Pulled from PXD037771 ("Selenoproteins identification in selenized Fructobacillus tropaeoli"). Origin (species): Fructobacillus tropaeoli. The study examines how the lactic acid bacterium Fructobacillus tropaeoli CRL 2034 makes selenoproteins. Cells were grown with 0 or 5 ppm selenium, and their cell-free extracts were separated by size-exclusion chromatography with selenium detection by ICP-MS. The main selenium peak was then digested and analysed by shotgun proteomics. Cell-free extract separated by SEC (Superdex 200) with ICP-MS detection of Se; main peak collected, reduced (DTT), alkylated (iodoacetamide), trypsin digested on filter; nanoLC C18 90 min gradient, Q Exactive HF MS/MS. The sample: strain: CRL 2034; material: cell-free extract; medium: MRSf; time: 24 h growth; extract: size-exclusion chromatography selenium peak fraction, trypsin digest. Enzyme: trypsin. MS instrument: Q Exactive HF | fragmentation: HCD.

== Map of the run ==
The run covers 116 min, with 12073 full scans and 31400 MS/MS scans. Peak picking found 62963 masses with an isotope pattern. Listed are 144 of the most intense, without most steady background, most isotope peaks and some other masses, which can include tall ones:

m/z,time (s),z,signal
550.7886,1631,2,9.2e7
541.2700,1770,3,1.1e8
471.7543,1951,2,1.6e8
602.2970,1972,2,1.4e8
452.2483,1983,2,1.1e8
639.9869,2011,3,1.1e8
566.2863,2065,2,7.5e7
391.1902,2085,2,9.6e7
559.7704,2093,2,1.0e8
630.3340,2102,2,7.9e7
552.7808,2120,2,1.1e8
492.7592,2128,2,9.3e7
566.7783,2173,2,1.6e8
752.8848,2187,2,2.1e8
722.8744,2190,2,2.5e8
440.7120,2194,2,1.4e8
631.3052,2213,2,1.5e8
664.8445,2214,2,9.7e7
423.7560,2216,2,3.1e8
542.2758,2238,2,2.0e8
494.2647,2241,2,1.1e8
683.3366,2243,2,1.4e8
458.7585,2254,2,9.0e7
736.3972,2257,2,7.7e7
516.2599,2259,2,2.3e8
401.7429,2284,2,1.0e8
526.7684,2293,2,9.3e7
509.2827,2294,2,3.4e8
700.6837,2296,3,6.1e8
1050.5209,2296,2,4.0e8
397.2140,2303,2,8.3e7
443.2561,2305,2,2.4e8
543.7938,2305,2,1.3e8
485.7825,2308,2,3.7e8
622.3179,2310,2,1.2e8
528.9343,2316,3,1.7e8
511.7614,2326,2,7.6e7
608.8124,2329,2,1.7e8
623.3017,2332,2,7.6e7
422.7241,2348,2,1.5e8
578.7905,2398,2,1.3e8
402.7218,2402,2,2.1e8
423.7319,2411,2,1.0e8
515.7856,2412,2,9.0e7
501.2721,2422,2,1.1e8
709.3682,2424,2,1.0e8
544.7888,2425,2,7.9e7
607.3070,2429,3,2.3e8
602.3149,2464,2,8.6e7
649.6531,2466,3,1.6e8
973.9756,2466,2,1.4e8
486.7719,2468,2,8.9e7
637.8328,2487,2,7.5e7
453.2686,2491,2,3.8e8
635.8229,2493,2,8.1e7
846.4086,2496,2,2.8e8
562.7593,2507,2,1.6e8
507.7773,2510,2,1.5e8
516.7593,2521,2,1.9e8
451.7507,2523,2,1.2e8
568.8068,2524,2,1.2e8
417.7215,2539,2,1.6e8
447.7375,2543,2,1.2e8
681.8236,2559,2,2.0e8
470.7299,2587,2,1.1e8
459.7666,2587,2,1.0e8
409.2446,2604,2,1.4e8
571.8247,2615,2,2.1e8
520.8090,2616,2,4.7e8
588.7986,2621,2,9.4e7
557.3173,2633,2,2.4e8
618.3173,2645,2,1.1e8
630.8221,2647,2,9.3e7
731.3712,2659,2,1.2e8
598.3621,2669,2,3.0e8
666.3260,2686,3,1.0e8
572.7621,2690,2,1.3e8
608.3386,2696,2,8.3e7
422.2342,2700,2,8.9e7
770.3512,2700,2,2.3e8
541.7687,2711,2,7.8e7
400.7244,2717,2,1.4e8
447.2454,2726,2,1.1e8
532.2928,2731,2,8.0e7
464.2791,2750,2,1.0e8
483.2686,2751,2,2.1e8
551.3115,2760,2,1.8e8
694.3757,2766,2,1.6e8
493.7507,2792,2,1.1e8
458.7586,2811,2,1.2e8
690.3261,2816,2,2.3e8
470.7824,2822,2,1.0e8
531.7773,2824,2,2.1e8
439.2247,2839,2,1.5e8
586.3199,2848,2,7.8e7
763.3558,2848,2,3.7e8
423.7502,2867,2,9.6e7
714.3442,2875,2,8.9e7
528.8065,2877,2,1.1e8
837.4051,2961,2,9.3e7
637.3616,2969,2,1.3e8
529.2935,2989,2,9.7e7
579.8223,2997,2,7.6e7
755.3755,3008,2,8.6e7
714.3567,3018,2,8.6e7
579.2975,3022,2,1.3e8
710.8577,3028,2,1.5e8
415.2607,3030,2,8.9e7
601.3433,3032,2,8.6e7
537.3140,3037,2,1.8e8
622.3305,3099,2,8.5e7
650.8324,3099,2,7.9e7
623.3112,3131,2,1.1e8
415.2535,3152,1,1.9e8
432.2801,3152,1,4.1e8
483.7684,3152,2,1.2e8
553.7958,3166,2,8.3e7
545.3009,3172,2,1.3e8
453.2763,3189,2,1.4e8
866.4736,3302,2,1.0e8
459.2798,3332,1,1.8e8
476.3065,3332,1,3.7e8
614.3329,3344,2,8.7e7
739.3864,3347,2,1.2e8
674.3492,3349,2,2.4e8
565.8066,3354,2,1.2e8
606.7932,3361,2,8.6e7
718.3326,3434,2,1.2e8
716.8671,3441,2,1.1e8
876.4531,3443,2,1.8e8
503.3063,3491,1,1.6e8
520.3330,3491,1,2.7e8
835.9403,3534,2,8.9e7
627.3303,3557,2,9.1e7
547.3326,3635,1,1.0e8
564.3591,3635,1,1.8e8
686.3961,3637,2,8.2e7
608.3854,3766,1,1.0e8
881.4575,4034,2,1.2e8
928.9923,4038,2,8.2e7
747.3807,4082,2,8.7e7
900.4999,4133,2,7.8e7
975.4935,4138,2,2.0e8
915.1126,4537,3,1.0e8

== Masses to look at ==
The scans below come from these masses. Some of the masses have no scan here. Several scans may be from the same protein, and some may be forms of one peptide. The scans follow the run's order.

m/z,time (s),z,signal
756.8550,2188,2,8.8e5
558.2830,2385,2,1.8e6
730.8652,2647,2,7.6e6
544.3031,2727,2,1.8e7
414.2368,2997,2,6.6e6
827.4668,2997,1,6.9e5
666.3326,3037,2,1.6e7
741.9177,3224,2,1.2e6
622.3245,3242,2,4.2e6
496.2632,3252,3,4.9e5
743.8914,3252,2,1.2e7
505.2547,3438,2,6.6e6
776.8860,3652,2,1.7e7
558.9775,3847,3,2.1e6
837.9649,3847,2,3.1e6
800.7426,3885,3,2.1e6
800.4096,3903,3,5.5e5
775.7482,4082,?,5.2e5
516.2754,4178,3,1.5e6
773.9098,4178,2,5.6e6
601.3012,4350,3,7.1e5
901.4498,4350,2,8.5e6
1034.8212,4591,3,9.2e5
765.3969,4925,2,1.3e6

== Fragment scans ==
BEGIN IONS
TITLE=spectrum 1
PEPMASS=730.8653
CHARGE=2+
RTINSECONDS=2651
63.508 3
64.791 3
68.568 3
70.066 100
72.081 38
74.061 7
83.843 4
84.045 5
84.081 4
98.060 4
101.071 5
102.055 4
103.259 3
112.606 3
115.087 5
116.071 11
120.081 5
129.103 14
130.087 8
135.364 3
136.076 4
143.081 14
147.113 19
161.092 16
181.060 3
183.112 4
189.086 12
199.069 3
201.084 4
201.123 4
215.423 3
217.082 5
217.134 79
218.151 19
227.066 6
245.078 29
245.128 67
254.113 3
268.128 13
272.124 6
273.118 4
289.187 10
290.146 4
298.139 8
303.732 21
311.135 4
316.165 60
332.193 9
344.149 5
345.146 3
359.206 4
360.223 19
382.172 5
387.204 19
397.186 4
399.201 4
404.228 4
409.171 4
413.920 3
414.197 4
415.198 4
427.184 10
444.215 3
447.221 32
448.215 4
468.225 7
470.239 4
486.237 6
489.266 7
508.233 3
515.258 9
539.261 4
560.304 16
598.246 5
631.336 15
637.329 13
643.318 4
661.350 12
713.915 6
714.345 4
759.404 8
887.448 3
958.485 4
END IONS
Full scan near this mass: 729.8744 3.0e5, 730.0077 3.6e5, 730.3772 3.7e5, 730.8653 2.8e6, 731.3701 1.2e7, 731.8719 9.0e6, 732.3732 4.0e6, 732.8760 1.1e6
Potential peptides:
- EDVTNGAITIN(deam)GQK [99%]
From: Tyrosine--tRNA ligase (tyrS, A0A3F3HG44)
Assigned peaks: 147.113 (y1); 332.193 (y3); 447.221 (y4); 560.304 (y5); 661.350 (y6); 245.078 (b2); 344.149 (b3); 129.103 (y1-H2O); 130.087 (y1-NH3); 227.066 (b2-H2O); 427.184 (b4-H2O); 598.246 (b6-H2O); 102.055 (a1); 217.082 (a2); 273.118 (internal-TNG); 414.197 (internal-IN(deam)GQ); 72.081 (imm V); 74.061 (imm T); 84.045 (imm E-H2O); 84.081 (imm K-NH3); 101.071 (imm Q)

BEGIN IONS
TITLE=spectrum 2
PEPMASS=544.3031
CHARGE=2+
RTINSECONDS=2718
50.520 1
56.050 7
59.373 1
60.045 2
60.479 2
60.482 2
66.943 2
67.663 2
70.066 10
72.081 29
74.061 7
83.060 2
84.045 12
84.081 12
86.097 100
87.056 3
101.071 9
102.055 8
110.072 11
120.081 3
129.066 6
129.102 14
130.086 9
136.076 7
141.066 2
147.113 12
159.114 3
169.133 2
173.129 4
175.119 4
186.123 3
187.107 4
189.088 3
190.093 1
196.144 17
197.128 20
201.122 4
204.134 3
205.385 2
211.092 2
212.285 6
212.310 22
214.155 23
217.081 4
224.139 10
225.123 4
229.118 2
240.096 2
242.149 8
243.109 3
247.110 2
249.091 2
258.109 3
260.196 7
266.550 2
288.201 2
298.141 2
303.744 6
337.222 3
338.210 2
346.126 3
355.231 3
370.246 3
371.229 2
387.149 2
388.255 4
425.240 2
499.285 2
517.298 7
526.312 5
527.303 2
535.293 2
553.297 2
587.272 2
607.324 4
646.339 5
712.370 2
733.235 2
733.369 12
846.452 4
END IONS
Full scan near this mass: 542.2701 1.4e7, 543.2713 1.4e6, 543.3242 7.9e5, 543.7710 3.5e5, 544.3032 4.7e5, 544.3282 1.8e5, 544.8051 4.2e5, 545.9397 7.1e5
Potential peptides:
- QLLSEEQLK [99%]
From: Tyrosine--tRNA ligase (tyrS, A0A3F3HG44)
Assigned peaks: 147.113 (y1); 260.196 (y2); 388.255 (y3); 517.298 (y4); 646.339 (y5); 733.369 (y6); 846.452 (y7); 242.149 (b2); 355.231 (b3); 129.102 (y1-H2O); 130.086 (y1-NH3); 370.246 (y3-H2O); 371.229 (y3-NH3); 499.285 (y4-H2O); 224.139 (b2-H2O); 225.123 (b2-NH3); 337.222 (b3-H2O); 338.210 (b3-NH3); 425.240 (b4-NH3); 553.297 (b5-H2O); 101.071 (a1); 214.155 (a2); 535.293 (parent-H2O++); 173.129 (internal-LS-CO); 189.088 (internal-SE-CO); 201.122 (internal-LS); 217.081 (internal-SE); 240.096 (internal-EQ-H2O); 258.109 (internal-EQ); 346.126 (internal-SEE); 387.149 (internal-EEQ); 60.045 (imm S); 84.045 (imm E-H2O); 84.081 (imm K-NH3); 86.097 (imm L/I); 102.055 (imm E)

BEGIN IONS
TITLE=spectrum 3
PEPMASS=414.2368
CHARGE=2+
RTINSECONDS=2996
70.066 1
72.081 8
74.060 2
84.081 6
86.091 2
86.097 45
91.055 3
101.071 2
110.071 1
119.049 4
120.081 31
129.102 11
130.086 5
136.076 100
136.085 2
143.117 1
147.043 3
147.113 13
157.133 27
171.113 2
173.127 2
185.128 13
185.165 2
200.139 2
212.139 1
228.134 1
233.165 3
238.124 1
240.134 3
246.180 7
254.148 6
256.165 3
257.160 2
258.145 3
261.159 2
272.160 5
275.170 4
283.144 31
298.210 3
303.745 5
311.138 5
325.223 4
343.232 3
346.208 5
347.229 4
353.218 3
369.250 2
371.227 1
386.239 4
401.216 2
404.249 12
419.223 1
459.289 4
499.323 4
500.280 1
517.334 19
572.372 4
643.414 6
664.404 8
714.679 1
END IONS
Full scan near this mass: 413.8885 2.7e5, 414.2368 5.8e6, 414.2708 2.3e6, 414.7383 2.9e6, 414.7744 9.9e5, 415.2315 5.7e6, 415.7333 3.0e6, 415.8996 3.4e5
Potential peptides:
- YFLGTVK [99%]
From: Tyrosine--tRNA ligase (tyrS, A0A3F3HG44)
Assigned peaks: 147.113 (y1); 246.180 (y2); 347.229 (y3); 404.249 (y4); 517.334 (y5); 664.404 (y6); 311.138 (b2); 129.102 (y1-H2O); 130.086 (y1-NH3); 386.239 (y4-H2O); 499.323 (y5-H2O); 283.144 (a2); 143.117 (internal-LG-CO); 171.113 (internal-LG); 233.165 (internal-FL-CO); 240.134 (internal-GTV-H2O); 254.148 (internal-LGT-H2O); 258.145 (internal-GTV); 261.159 (internal-FL); 272.160 (internal-LGT); 371.227 (internal-LGTV); 72.081 (imm V); 74.060 (imm T); 84.081 (imm K-NH3); 86.097 (imm L/I); 120.081 (imm F); 136.076 (imm Y)
Further peaks fit a co-eluting peptide: ALALLAQK/2 at m/z 414.27, with 185.128 (b2); 256.165 (b3); 275.170 (y2); 346.208 (y3); 369.250 (b4); 459.289 (y4); 572.372 (y5); 643.414 (y6)

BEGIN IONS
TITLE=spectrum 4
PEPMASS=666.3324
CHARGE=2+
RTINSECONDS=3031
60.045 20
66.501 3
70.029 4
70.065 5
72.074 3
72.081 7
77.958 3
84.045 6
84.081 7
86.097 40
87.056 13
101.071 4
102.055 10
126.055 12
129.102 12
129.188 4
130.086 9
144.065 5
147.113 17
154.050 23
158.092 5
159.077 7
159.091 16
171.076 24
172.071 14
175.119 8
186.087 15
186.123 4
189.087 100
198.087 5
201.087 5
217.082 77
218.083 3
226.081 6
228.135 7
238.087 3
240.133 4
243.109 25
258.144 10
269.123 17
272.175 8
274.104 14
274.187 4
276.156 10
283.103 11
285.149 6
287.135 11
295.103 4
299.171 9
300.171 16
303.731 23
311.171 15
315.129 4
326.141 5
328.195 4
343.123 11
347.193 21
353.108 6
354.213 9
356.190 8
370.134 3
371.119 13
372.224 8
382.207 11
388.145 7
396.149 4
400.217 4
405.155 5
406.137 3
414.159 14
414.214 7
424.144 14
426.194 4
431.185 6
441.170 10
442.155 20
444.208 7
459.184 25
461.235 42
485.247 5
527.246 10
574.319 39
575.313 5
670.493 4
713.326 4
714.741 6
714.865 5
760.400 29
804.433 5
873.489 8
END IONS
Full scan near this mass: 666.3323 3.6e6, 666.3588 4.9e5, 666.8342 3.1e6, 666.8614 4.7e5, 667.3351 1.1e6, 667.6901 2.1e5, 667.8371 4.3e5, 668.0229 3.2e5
Potential peptides:
- SEGNAIWLNAEK [99%]
From: Tyrosine--tRNA ligase (tyrS, A0A3F3HG44)
Assigned peaks: 147.113 (y1); 276.156 (y2); 347.193 (y3); 461.235 (y4); 574.319 (y5); 760.400 (y6); 873.489 (y7); 217.082 (b2); 274.104 (b3); 388.145 (b4); 459.184 (b5); 129.102 (y1-H2O); 130.086 (y1-NH3); 258.144 (y2-H2O); 444.208 (y4-NH3); 370.134 (b4-H2O); 371.119 (b4-NH3); 441.170 (b5-H2O); 442.155 (b5-NH3); 60.045 (a1); 189.087 (a2); 158.092 (internal-NA-CO); 172.071 (internal-GN); 186.087 (internal-NA); 201.087 (internal-AE); 228.135 (internal-LN); 243.109 (internal-GNA); 272.175 (internal-IW-CO); 299.171 (internal-NAI); 300.171 (internal-IW); 315.129 (internal-NAE); 414.214 (internal-WLN); 84.045 (imm E-H2O); 84.081 (imm K-NH3); 86.097 (imm L/I); 87.056 (imm N); 102.055 (imm E); 159.091 (imm W); 218.083 (b2 isotope)

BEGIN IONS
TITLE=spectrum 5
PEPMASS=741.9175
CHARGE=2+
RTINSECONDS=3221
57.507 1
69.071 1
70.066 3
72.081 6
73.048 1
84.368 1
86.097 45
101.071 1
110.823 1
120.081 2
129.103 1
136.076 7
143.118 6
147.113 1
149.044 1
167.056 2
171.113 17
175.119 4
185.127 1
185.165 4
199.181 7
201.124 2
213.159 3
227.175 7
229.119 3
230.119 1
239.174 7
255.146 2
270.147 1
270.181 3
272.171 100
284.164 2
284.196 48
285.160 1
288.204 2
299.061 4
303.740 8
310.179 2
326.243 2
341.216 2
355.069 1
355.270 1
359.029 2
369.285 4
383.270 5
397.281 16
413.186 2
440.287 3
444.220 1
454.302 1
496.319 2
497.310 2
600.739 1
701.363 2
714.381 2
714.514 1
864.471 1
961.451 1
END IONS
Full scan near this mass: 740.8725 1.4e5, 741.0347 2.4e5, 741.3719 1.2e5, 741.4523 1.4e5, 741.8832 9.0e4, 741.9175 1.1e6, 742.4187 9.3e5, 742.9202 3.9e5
Potential peptides:
- AVIIVGGATGSIGDPR [55%]
- something unlisted [45%]
From: Tyrosine--tRNA ligase (tyrS, A0A3F3HG44), if the peptide is right
Assigned peaks: 175.119 (y1); 272.171 (y2); 444.220 (y4); 701.363 (y7); 171.113 (b2); 284.196 (b3); 397.281 (b4); 255.146 (y2-NH3); 143.118 (a2); 369.285 (a4); 185.165 (internal-VI-CO); 199.181 (internal-II-CO); 201.124 (internal-SI); 213.159 (internal-VI); 227.175 (internal-II); 270.181 (internal-IVG); 326.243 (internal-VII); 70.066 (imm P); 72.081 (imm V); 86.097 (imm L/I)

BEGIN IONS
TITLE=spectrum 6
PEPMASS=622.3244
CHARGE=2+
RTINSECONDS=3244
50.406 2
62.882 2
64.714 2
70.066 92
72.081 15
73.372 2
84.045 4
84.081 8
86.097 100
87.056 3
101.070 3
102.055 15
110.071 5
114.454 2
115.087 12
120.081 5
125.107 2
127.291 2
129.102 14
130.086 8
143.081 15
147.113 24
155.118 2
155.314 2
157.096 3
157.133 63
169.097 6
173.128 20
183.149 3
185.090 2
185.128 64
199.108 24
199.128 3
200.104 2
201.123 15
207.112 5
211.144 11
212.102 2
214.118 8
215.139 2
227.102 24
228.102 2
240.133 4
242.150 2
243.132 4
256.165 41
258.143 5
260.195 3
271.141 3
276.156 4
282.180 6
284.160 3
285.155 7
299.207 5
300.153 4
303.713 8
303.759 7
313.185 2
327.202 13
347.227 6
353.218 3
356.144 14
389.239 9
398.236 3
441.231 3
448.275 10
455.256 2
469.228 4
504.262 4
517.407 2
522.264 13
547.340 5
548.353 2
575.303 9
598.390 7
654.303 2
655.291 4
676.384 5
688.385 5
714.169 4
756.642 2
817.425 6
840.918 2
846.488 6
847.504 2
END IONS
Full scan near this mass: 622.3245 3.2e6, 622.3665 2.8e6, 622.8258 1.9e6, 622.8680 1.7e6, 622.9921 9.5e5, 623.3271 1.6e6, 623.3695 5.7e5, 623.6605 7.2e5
Potential peptides:
- LSPEEIADLEK [99%]
From: Tyrosine--tRNA ligase (tyrS, A0A3F3HG44)
Assigned peaks: 147.113 (y1); 276.156 (y2); 389.239 (y3); 504.262 (y4); 575.303 (y5); 688.385 (y6); 817.425 (y7); 522.264 (y9++); 201.123 (b2); 129.102 (y1-H2O); 130.086 (y1-NH3); 258.143 (y2-H2O); 173.128 (a2); 300.153 (internal-IAD); 356.144 (internal-PEE); 469.228 (internal-PEEI); 655.291 (internal-PEEIAD); 70.066 (imm P); 84.045 (imm E-H2O); 84.081 (imm K-NH3); 86.097 (imm L/I); 102.055 (imm E)

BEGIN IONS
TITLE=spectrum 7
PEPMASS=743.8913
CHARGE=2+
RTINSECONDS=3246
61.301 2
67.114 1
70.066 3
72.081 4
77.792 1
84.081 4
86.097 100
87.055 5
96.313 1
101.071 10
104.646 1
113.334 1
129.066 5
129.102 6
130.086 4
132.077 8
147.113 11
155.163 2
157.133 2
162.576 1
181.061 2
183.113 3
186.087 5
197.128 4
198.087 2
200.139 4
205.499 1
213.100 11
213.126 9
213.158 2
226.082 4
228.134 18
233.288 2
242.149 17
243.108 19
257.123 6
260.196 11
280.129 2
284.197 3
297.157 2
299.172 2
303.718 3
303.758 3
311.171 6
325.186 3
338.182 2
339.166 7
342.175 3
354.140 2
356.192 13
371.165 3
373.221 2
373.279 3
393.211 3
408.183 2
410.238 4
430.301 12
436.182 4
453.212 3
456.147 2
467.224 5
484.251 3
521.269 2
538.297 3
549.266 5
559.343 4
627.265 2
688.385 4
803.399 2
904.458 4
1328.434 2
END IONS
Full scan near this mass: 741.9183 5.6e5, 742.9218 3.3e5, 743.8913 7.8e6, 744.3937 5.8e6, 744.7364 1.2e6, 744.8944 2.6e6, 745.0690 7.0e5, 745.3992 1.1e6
Potential peptides:
- GALNQVTDEEGLLK [99%]
From: Tyrosine--tRNA ligase (tyrS, A0A3F3HG44)
Assigned peaks: 147.113 (y1); 260.196 (y2); 373.279 (y3); 430.301 (y4); 559.343 (y5); 688.385 (y6); 904.458 (y8); 129.066 (b2); 242.149 (b3); 356.192 (b4); 484.251 (b5); 129.102 (y1-H2O); 130.086 (y1-NH3); 338.182 (b4-H2O); 339.166 (b4-NH3); 467.224 (b5-NH3); 101.071 (a2); 200.139 (internal-LN-CO); 228.134 (internal-LN); 243.108 (internal-NQ); 284.197 (internal-GLL); 299.172 (internal-ALN); 342.175 (internal-NQV); 72.081 (imm V); 84.081 (imm K-NH3); 86.097 (imm L/I); 87.055 (imm N)

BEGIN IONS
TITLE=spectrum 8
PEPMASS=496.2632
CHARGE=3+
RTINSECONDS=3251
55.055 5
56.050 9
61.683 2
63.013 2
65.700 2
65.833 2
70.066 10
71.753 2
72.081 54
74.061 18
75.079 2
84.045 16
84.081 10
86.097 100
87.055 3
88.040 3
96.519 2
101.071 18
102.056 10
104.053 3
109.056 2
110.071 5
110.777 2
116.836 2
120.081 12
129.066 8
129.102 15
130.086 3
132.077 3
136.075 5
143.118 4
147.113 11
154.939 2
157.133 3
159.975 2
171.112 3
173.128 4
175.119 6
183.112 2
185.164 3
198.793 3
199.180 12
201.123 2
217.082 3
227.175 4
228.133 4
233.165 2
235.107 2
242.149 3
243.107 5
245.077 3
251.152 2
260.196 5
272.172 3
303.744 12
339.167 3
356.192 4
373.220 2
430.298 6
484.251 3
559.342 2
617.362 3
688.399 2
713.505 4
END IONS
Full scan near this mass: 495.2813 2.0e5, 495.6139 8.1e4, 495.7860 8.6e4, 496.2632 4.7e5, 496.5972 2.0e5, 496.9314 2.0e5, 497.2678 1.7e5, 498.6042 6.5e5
The same neutral mass as scan 7, in a different charge state and at about the same time. Recurring here: that scan's b2, b3, b4, b5, y1, y2, y4 and y5.
Potential peptides:
- GALNQVTDEEGLLK [99%]
From: Tyrosine--tRNA ligase (tyrS, A0A3F3HG44)
Assigned peaks: 147.113 (y1); 74.061 (y1++); 260.196 (y2); 430.298 (y4); 559.342 (y5); 129.066 (b2); 242.149 (b3); 356.192 (b4); 484.251 (b5); 129.102 (y1-H2O); 130.086 (y1-NH3); 339.167 (b4-NH3); 101.071 (a2); 143.118 (internal-GL-CO); 171.112 (internal-GL); 173.128 (internal-VT-CO); 183.112 (internal-VT-H2O); 199.180 (internal-LL-CO); 201.123 (internal-VT); 217.082 (internal-TD); 227.175 (internal-LL); 228.133 (internal-LN); 243.107 (internal-NQ); 245.077 (internal-DE); 72.081 (imm V); 84.045 (imm E-H2O); 84.081 (imm K-NH3); 86.097 (imm L/I); 87.055 (imm N); 88.040 (imm D); 102.056 (imm E)

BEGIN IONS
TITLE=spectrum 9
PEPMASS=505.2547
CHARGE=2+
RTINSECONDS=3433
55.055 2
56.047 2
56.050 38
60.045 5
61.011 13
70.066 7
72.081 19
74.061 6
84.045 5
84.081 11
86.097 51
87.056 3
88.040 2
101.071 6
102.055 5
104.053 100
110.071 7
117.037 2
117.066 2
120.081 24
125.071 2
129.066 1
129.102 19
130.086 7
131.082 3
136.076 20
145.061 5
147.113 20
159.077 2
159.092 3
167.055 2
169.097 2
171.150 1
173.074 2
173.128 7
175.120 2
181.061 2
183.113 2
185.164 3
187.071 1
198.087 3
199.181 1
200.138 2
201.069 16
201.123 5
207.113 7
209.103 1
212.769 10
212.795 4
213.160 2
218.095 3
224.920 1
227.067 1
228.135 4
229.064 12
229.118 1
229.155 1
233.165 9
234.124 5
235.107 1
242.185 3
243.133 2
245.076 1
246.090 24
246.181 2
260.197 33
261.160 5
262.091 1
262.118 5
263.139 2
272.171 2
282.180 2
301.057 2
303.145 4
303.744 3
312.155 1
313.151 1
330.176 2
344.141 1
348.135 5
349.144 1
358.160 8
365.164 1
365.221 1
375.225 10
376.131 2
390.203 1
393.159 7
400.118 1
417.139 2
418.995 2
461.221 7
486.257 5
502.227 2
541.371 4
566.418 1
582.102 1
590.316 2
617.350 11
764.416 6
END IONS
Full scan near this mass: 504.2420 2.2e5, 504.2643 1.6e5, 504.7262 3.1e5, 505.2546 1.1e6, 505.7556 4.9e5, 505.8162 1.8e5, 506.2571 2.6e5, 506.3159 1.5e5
Potential peptides:
- MNFIEDLK [99%]
From: Tyrosine--tRNA ligase (tyrS, A0A3F3HG44)
Assigned peaks: 147.113 (y1); 260.197 (y2); 375.225 (y3); 617.350 (y5); 764.416 (y6); 246.090 (b2); 393.159 (b3); 129.102 (y1-H2O); 130.086 (y1-NH3); 242.185 (y2-H2O); 486.257 (y4-H2O); 229.064 (b2-NH3); 376.131 (b3-NH3); 218.095 (a2); 365.164 (a3); 201.123 (internal-DL-CO); 227.067 (internal-ED-H2O); 229.118 (internal-DL); 233.165 (internal-FI-CO); 234.124 (internal-NF-CO); 243.133 (internal-IE); 245.076 (internal-ED); 261.160 (internal-FI); 262.118 (internal-NF); 358.160 (internal-IED); 390.203 (internal-FIE); 84.045 (imm E-H2O); 84.081 (imm K-NH3); 86.097 (imm L/I); 87.056 (imm N); 88.040 (imm D); 102.055 (imm E); 104.053 (imm M); 120.081 (imm F)

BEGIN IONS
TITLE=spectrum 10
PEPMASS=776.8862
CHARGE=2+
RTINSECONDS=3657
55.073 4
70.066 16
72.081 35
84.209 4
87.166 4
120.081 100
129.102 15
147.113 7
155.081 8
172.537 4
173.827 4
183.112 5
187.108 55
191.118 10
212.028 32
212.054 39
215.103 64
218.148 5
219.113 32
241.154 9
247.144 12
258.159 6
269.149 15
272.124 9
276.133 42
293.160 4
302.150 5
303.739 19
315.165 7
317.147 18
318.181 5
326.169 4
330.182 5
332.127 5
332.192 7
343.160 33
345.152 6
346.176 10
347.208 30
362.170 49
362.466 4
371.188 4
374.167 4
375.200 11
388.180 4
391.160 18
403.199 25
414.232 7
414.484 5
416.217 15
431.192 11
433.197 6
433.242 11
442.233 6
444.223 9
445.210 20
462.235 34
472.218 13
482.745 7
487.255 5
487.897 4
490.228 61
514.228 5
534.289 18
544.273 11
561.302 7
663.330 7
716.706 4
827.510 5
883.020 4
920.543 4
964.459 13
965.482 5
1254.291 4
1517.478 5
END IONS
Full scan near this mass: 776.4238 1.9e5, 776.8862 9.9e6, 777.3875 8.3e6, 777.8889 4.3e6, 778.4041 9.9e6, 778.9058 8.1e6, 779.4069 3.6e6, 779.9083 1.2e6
Potential peptides:
- DVFAGVPGFETTNAK [99%]
From: Tyrosine--tRNA ligase (tyrS, A0A3F3HG44)
Assigned peaks: 147.113 (y1); 218.148 (y2); 332.192 (y3); 433.242 (y4); 534.289 (y5); 663.330 (y6); 964.459 (y9); 482.745 (y9++); 215.103 (b2); 362.170 (b3); 490.228 (b5); 129.102 (y1-H2O); 315.165 (y3-NH3); 416.217 (y4-NH3); 472.218 (b5-H2O); 187.108 (a2); 462.235 (a5); 155.081 (internal-PG); 191.118 (internal-FA-CO); 219.113 (internal-FA); 247.144 (internal-VF); 276.133 (internal-FAG); 302.150 (internal-PGF); 317.147 (internal-TTN); 318.181 (internal-VFA); 375.200 (internal-VFAG); 388.180 (internal-TTNA); 431.192 (internal-PGFE); 70.066 (imm P); 72.081 (imm V); 120.081 (imm F)

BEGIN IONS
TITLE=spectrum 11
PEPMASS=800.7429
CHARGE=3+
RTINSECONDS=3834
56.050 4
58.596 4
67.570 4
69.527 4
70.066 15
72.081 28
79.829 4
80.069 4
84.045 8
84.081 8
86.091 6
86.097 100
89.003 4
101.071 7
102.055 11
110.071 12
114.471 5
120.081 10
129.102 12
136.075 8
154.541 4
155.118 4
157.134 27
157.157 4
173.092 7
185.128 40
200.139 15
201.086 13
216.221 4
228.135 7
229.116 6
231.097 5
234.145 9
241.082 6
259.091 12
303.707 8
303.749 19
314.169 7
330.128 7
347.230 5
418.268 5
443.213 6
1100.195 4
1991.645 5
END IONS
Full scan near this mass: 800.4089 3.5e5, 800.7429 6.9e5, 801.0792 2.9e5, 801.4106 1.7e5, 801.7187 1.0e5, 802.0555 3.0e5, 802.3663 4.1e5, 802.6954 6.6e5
Potential peptides:
- LAEEVTAFVHGQAAVEEAEALSK as its M+1 isotope [90%]
From: Tyrosine--tRNA ligase (tyrS, A0A3F3HG44)
Assigned peaks: 234.145 (y2); 347.230 (y3); 418.268 (y4); 185.128 (b2); 314.169 (b3); 443.213 (b4); 129.102 (y1-H2O); 157.134 (a2); 173.092 (internal-TA); 201.086 (internal-AE); 229.116 (internal-EV); 231.097 (internal-EE-CO); 241.082 (internal-EE-H2O); 259.091 (internal-EE); 330.128 (internal-AEE); 72.081 (imm V); 84.045 (imm E-H2O); 84.081 (imm K-NH3); 86.097 (imm L/I); 101.071 (imm Q); 102.055 (imm E); 110.071 (imm H); 120.081 (imm F)

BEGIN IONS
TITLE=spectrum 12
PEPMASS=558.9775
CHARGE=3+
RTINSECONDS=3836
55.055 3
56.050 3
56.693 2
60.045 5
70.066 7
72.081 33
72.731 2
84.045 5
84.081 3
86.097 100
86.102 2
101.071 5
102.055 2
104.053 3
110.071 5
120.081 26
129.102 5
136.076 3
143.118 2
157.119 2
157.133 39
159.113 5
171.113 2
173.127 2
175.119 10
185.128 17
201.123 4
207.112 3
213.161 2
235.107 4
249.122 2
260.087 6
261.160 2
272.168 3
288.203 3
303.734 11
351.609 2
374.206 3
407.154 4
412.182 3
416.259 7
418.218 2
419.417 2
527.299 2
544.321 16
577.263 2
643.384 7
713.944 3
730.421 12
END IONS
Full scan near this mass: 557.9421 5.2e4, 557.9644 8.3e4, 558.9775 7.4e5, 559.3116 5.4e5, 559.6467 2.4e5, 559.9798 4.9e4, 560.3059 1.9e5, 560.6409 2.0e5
Potential peptides:
- ALFSGDVAALSVQQIR [90%]
From: Tyrosine--tRNA ligase (tyrS, A0A3F3HG44)
Assigned peaks: 175.119 (y1); 288.203 (y2); 416.259 (y3); 544.321 (y4); 643.384 (y5); 730.421 (y6); 185.128 (b2); 527.299 (y4-NH3); 157.133 (a2); 143.118 (internal-VA-CO); 171.113 (internal-VA); 173.127 (internal-LS-CO); 201.123 (internal-LS); 207.112 (internal-FS-CO); 235.107 (internal-FS); 260.087 (internal-SGD); 261.160 (internal-LF); 407.154 (internal-FSGD); 60.045 (imm S); 72.081 (imm V); 84.045 (imm Q-NH3); 86.097 (imm L/I); 101.071 (imm Q); 120.081 (imm F)

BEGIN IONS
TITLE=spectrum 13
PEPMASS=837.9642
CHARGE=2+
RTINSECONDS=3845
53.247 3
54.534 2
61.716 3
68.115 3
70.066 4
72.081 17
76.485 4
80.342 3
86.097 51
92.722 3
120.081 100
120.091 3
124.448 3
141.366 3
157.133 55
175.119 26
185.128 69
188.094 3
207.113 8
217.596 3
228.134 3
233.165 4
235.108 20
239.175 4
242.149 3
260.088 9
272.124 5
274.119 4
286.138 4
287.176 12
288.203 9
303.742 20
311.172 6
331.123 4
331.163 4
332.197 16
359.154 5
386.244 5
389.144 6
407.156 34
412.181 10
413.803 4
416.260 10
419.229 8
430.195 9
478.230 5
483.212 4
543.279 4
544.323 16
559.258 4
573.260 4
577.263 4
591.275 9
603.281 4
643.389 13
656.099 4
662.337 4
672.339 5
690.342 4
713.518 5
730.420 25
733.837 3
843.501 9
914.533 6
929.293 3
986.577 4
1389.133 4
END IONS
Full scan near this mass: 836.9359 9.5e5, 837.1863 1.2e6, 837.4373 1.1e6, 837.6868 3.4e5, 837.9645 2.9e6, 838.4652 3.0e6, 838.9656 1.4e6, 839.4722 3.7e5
Same neutral mass as scan 12, in a different charge state and at about the same time. The peaks in common include scan 12's b2, y1, y2, y3, y4, y5 and y6.
Potential peptides:
- ALFSGDVAALSVQQIR [99%]
From: Tyrosine--tRNA ligase (tyrS, A0A3F3HG44)
Assigned peaks: 175.119 (y1); 288.203 (y2); 416.260 (y3); 544.323 (y4); 643.389 (y5); 730.420 (y6); 843.501 (y7); 914.533 (y8); 185.128 (b2); 332.197 (b3); 419.229 (b4); 591.275 (b6); 690.342 (b7); 672.339 (b7-H2O); 157.133 (a2); 207.113 (internal-FS-CO); 228.134 (internal-VQ); 235.108 (internal-FS); 242.149 (internal-QI); 260.088 (internal-SGD); 272.124 (internal-GDV); 286.138 (internal-DVA); 359.154 (internal-SGDV); 407.156 (internal-FSGD); 72.081 (imm V); 86.097 (imm L/I); 120.081 (imm F)

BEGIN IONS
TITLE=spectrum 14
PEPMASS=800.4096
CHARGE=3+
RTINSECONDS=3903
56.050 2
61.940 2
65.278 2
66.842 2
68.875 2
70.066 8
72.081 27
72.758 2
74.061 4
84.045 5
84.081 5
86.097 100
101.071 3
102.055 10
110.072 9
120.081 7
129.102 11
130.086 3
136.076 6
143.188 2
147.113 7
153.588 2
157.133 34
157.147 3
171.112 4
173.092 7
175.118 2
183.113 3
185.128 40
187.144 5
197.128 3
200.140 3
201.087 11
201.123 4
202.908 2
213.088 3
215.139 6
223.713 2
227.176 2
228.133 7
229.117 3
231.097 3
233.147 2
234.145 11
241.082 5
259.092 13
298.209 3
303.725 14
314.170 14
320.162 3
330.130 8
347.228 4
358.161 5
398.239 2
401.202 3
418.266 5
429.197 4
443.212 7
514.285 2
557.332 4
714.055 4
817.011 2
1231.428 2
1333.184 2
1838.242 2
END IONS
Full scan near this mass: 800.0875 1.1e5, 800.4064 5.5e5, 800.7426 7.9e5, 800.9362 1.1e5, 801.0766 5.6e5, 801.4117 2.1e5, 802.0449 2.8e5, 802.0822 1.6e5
Potential peptides:
- LAEEVTAFVHGQAAVEEAEALSK [90%]
From: Tyrosine--tRNA ligase (tyrS, A0A3F3HG44)
Assigned peaks: 147.113 (y1); 74.061 (y1++); 234.145 (y2); 347.228 (y3); 418.266 (y4); 185.128 (b2); 314.170 (b3); 443.212 (b4); 129.102 (y1-H2O); 130.086 (y1-NH3); 201.123 (y4-NH3++); 157.133 (a2); 171.112 (internal-AV); 173.092 (internal-TA); 201.087 (internal-AE); 229.117 (internal-EV); 231.097 (internal-EE-CO); 241.082 (internal-EE-H2O); 259.092 (internal-EE); 320.162 (internal-TAF); 330.130 (internal-AEE); 358.161 (internal-EEV); 401.202 (internal-EVTA); 429.197 (internal-AEEV); 72.081 (imm V); 84.045 (imm E-H2O); 84.081 (imm K-NH3); 86.097 (imm L/I); 101.071 (imm Q); 102.055 (imm E); 110.072 (imm H); 120.081 (imm F)

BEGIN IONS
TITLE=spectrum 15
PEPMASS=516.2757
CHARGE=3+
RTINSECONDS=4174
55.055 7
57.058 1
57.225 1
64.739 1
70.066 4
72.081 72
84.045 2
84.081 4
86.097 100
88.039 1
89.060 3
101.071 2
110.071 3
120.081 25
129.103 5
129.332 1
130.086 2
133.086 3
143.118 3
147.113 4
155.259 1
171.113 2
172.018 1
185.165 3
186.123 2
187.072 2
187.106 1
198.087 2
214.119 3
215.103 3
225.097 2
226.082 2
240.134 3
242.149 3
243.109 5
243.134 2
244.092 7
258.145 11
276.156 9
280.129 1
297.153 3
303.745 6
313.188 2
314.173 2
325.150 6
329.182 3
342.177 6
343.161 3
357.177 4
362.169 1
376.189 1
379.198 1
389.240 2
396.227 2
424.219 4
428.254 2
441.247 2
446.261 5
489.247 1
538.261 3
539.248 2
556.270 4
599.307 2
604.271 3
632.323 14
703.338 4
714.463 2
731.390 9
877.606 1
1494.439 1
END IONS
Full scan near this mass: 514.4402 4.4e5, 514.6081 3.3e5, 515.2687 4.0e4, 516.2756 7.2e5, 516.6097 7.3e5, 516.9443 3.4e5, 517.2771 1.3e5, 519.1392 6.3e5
Potential peptides:
- QNVVDFLVDAGIEK [99%]
From: Tyrosine--tRNA ligase (tyrS, A0A3F3HG44)
Assigned peaks: 147.113 (y1); 276.156 (y2); 389.240 (y3); 446.261 (y4); 632.323 (y6); 731.390 (y7); 243.109 (b2); 342.177 (b3); 441.247 (b4); 556.270 (b5); 703.338 (b6); 129.103 (y1-H2O); 130.086 (y1-NH3); 258.145 (y2-H2O); 428.254 (y4-H2O); 225.097 (b2-H2O); 226.082 (b2-NH3); 325.150 (b3-NH3); 424.219 (b4-NH3); 538.261 (b5-H2O); 539.248 (b5-NH3); 101.071 (a1); 143.118 (internal-GI-CO); 171.113 (internal-GI); 186.123 (internal-NV-CO); 187.072 (internal-DA); 187.106 (internal-VD-CO); 214.119 (internal-NV); 215.103 (internal-VD); 242.149 (internal-AGI); 243.134 (internal-IE); 244.092 (internal-DAG); 313.188 (internal-NVV); 314.173 (internal-VVD); 343.161 (internal-VDAG); 357.177 (internal-DAGI); 362.169 (internal-VDF); 376.189 (internal-DFL); 72.081 (imm V); 84.045 (imm E-H2O); 84.081 (imm K-NH3); 86.097 (imm L/I); 88.039 (imm D); 120.081 (imm F)

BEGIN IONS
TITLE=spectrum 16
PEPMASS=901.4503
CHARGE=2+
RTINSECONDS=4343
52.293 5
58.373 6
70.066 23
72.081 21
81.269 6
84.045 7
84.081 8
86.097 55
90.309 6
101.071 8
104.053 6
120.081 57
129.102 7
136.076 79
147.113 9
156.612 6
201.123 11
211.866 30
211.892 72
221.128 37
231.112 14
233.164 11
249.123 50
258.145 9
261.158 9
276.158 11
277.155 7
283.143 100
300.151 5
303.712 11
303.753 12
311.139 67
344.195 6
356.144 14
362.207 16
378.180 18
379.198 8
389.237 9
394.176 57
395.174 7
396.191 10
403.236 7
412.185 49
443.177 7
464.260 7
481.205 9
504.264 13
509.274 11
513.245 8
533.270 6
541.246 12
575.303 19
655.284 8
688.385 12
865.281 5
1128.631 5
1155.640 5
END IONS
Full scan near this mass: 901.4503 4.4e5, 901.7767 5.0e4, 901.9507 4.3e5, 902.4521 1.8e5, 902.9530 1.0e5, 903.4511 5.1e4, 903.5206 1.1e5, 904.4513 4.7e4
Relative to scan 6, the neutral mass is about 558.25 Da heavier. Recurring here: that scan's y1, y2, y3, y4, y5 and y6.
Potential peptides:
- YFTFLSPEEIADLEK [99%]
From: Tyrosine--tRNA ligase (tyrS, A0A3F3HG44)
Assigned peaks: 147.113 (y1); 276.158 (y2); 389.237 (y3); 504.264 (y4); 575.303 (y5); 688.385 (y6); 311.139 (b2); 412.185 (b3); 129.102 (y1-H2O); 258.145 (y2-H2O); 394.176 (b3-H2O); 541.246 (b4-H2O); 283.143 (a2); 201.123 (internal-LS); 221.128 (internal-FT-CO); 231.112 (internal-FT-H2O); 233.164 (internal-FL-CO); 249.123 (internal-FT); 261.158 (internal-FL); 344.195 (internal-TFL-H2O); 356.144 (internal-PEE); 362.207 (internal-TFL); 378.180 (internal-FTF-H2O); 396.191 (internal-FTF); 443.177 (internal-SPEE); 509.274 (internal-FTFL); 70.066 (imm P); 84.045 (imm E-H2O); 84.081 (imm K-NH3); 86.097 (imm L/I); 120.081 (imm F); 136.076 (imm Y)

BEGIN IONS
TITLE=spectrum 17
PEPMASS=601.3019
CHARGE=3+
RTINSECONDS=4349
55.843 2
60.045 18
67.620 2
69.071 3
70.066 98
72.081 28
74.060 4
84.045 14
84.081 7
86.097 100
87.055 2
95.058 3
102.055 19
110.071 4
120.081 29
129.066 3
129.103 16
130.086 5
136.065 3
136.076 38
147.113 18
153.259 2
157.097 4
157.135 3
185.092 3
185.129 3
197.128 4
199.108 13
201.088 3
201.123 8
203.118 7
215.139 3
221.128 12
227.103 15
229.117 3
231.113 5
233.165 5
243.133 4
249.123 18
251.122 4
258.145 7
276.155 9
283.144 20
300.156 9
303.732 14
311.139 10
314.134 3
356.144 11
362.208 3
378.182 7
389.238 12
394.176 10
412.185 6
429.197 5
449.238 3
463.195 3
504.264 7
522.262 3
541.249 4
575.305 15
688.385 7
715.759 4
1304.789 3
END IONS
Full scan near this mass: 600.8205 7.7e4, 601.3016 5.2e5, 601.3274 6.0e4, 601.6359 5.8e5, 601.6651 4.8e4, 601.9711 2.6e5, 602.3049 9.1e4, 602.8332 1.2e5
Same neutral mass as scan 16, in a different charge state and at about the same time. Recurring here: that scan's b2, b3, y1, y2, y3, y4, y5 and y6.
Potential peptides:
- YFTFLSPEEIADLEK [99%]
From: Tyrosine--tRNA ligase (tyrS, A0A3F3HG44)
Assigned peaks: 147.113 (y1); 74.060 (y1++); 276.155 (y2); 389.238 (y3); 504.264 (y4); 575.305 (y5); 688.385 (y6); 522.262 (y9++); 311.139 (b2); 412.185 (b3); 129.103 (y1-H2O); 130.086 (y1-NH3); 258.145 (y2-H2O); 394.176 (b3-H2O); 541.249 (b4-H2O); 283.144 (a2); 157.097 (internal-SP-CO); 157.135 (internal-IA-CO); 185.092 (internal-SP); 185.129 (internal-IA); 199.108 (internal-PE-CO); 201.123 (internal-LS); 215.139 (internal-EI-CO); 221.128 (internal-FT-CO); 227.103 (internal-PE); 229.117 (internal-DL); 231.113 (internal-FT-H2O); 243.133 (internal-EI); 249.123 (internal-FT); 300.156 (internal-IAD); 314.134 (internal-SPE); 356.144 (internal-PEE); 362.208 (internal-TFL); 429.197 (internal-EIAD); 449.238 (internal-TFLS); 60.045 (imm S); 70.066 (imm P); 84.045 (imm E-H2O); 84.081 (imm K-NH3); 86.097 (imm L/I); 102.055 (imm E); 120.081 (imm F); 136.076 (imm Y)

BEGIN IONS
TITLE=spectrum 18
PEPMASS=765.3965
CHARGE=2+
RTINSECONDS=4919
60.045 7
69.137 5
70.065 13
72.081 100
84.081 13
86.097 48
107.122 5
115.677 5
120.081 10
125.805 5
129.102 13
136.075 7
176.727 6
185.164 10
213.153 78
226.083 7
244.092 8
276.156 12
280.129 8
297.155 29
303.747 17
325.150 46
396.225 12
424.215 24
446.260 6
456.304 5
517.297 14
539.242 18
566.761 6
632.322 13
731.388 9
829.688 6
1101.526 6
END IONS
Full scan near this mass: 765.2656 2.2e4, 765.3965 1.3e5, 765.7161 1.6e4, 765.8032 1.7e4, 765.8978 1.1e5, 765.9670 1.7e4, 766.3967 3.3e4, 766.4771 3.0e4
Against scan 15, this peptide measures about 17.03 Da lighter. Shared peaks include that scan's y2, y4, y6 and y7. Shifted by that mass: that scan's b2 to 226.083, b3 to 325.150, b4 to 424.215, b5 to 539.242.
Potential peptides:
- (pyro)-QNVVDFLVDAGIEK [99%]
From: Tyrosine--tRNA ligase (tyrS, A0A3F3HG44)
Assigned peaks: 276.156 (y2); 446.260 (y4); 517.297 (y5); 632.322 (y6); 731.388 (y7); 226.083 (b2); 325.150 (b3); 424.215 (b4); 539.242 (b5); 129.102 (y1-H2O); 297.155 (a3); 396.225 (a4); 244.092 (internal-DAG); 72.081 (imm V); 84.081 (imm K-NH3); 86.097 (imm L/I); 120.081 (imm F)

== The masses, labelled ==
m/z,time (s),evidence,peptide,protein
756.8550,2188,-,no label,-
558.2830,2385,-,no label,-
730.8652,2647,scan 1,EDVTNGAITIN(deam)GQK,tyrS
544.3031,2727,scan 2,QLLSEEQLK,tyrS
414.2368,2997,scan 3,YFLGTVK,tyrS
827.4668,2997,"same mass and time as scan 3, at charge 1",YFLGTVK,tyrS
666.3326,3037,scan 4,SEGNAIWLNAEK,tyrS
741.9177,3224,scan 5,AVIIVGGATGSIGDPR (uncertain),"tyrS, if the peptide is right"
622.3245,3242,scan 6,LSPEEIADLEK,tyrS
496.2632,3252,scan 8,GALNQVTDEEGLLK,tyrS
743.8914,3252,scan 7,GALNQVTDEEGLLK,tyrS
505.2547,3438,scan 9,MNFIEDLK,tyrS
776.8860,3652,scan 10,DVFAGVPGFETTNAK,tyrS
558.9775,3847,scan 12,ALFSGDVAALSVQQIR,tyrS
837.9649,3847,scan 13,ALFSGDVAALSVQQIR,tyrS
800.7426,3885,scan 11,LAEEVTAFVHGQAAVEEAEALSK as its M+1 isotope,tyrS
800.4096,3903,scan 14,LAEEVTAFVHGQAAVEEAEALSK,tyrS
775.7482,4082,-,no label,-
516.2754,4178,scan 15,QNVVDFLVDAGIEK,tyrS
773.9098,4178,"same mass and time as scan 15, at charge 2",QNVVDFLVDAGIEK,tyrS
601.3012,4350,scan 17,YFTFLSPEEIADLEK,tyrS
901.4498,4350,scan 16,YFTFLSPEEIADLEK,tyrS
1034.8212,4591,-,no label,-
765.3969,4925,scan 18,(pyro)-QNVVDFLVDAGIEK,tyrS

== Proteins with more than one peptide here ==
- Scans 1, 2, 3, 4, 6, 7, 8, 9, 10, 11, 12, 13, 14, 15, 16, 17 and 18: 12 peptides of Tyrosine--tRNA ligase (tyrS, A0A3F3HG44). These scans cover residues 1-8, 11-24, 86-94, 230-241, 265-279, 294-361, 368-381 and 409-415 of its 415 residues. Scan 5 may belong here too.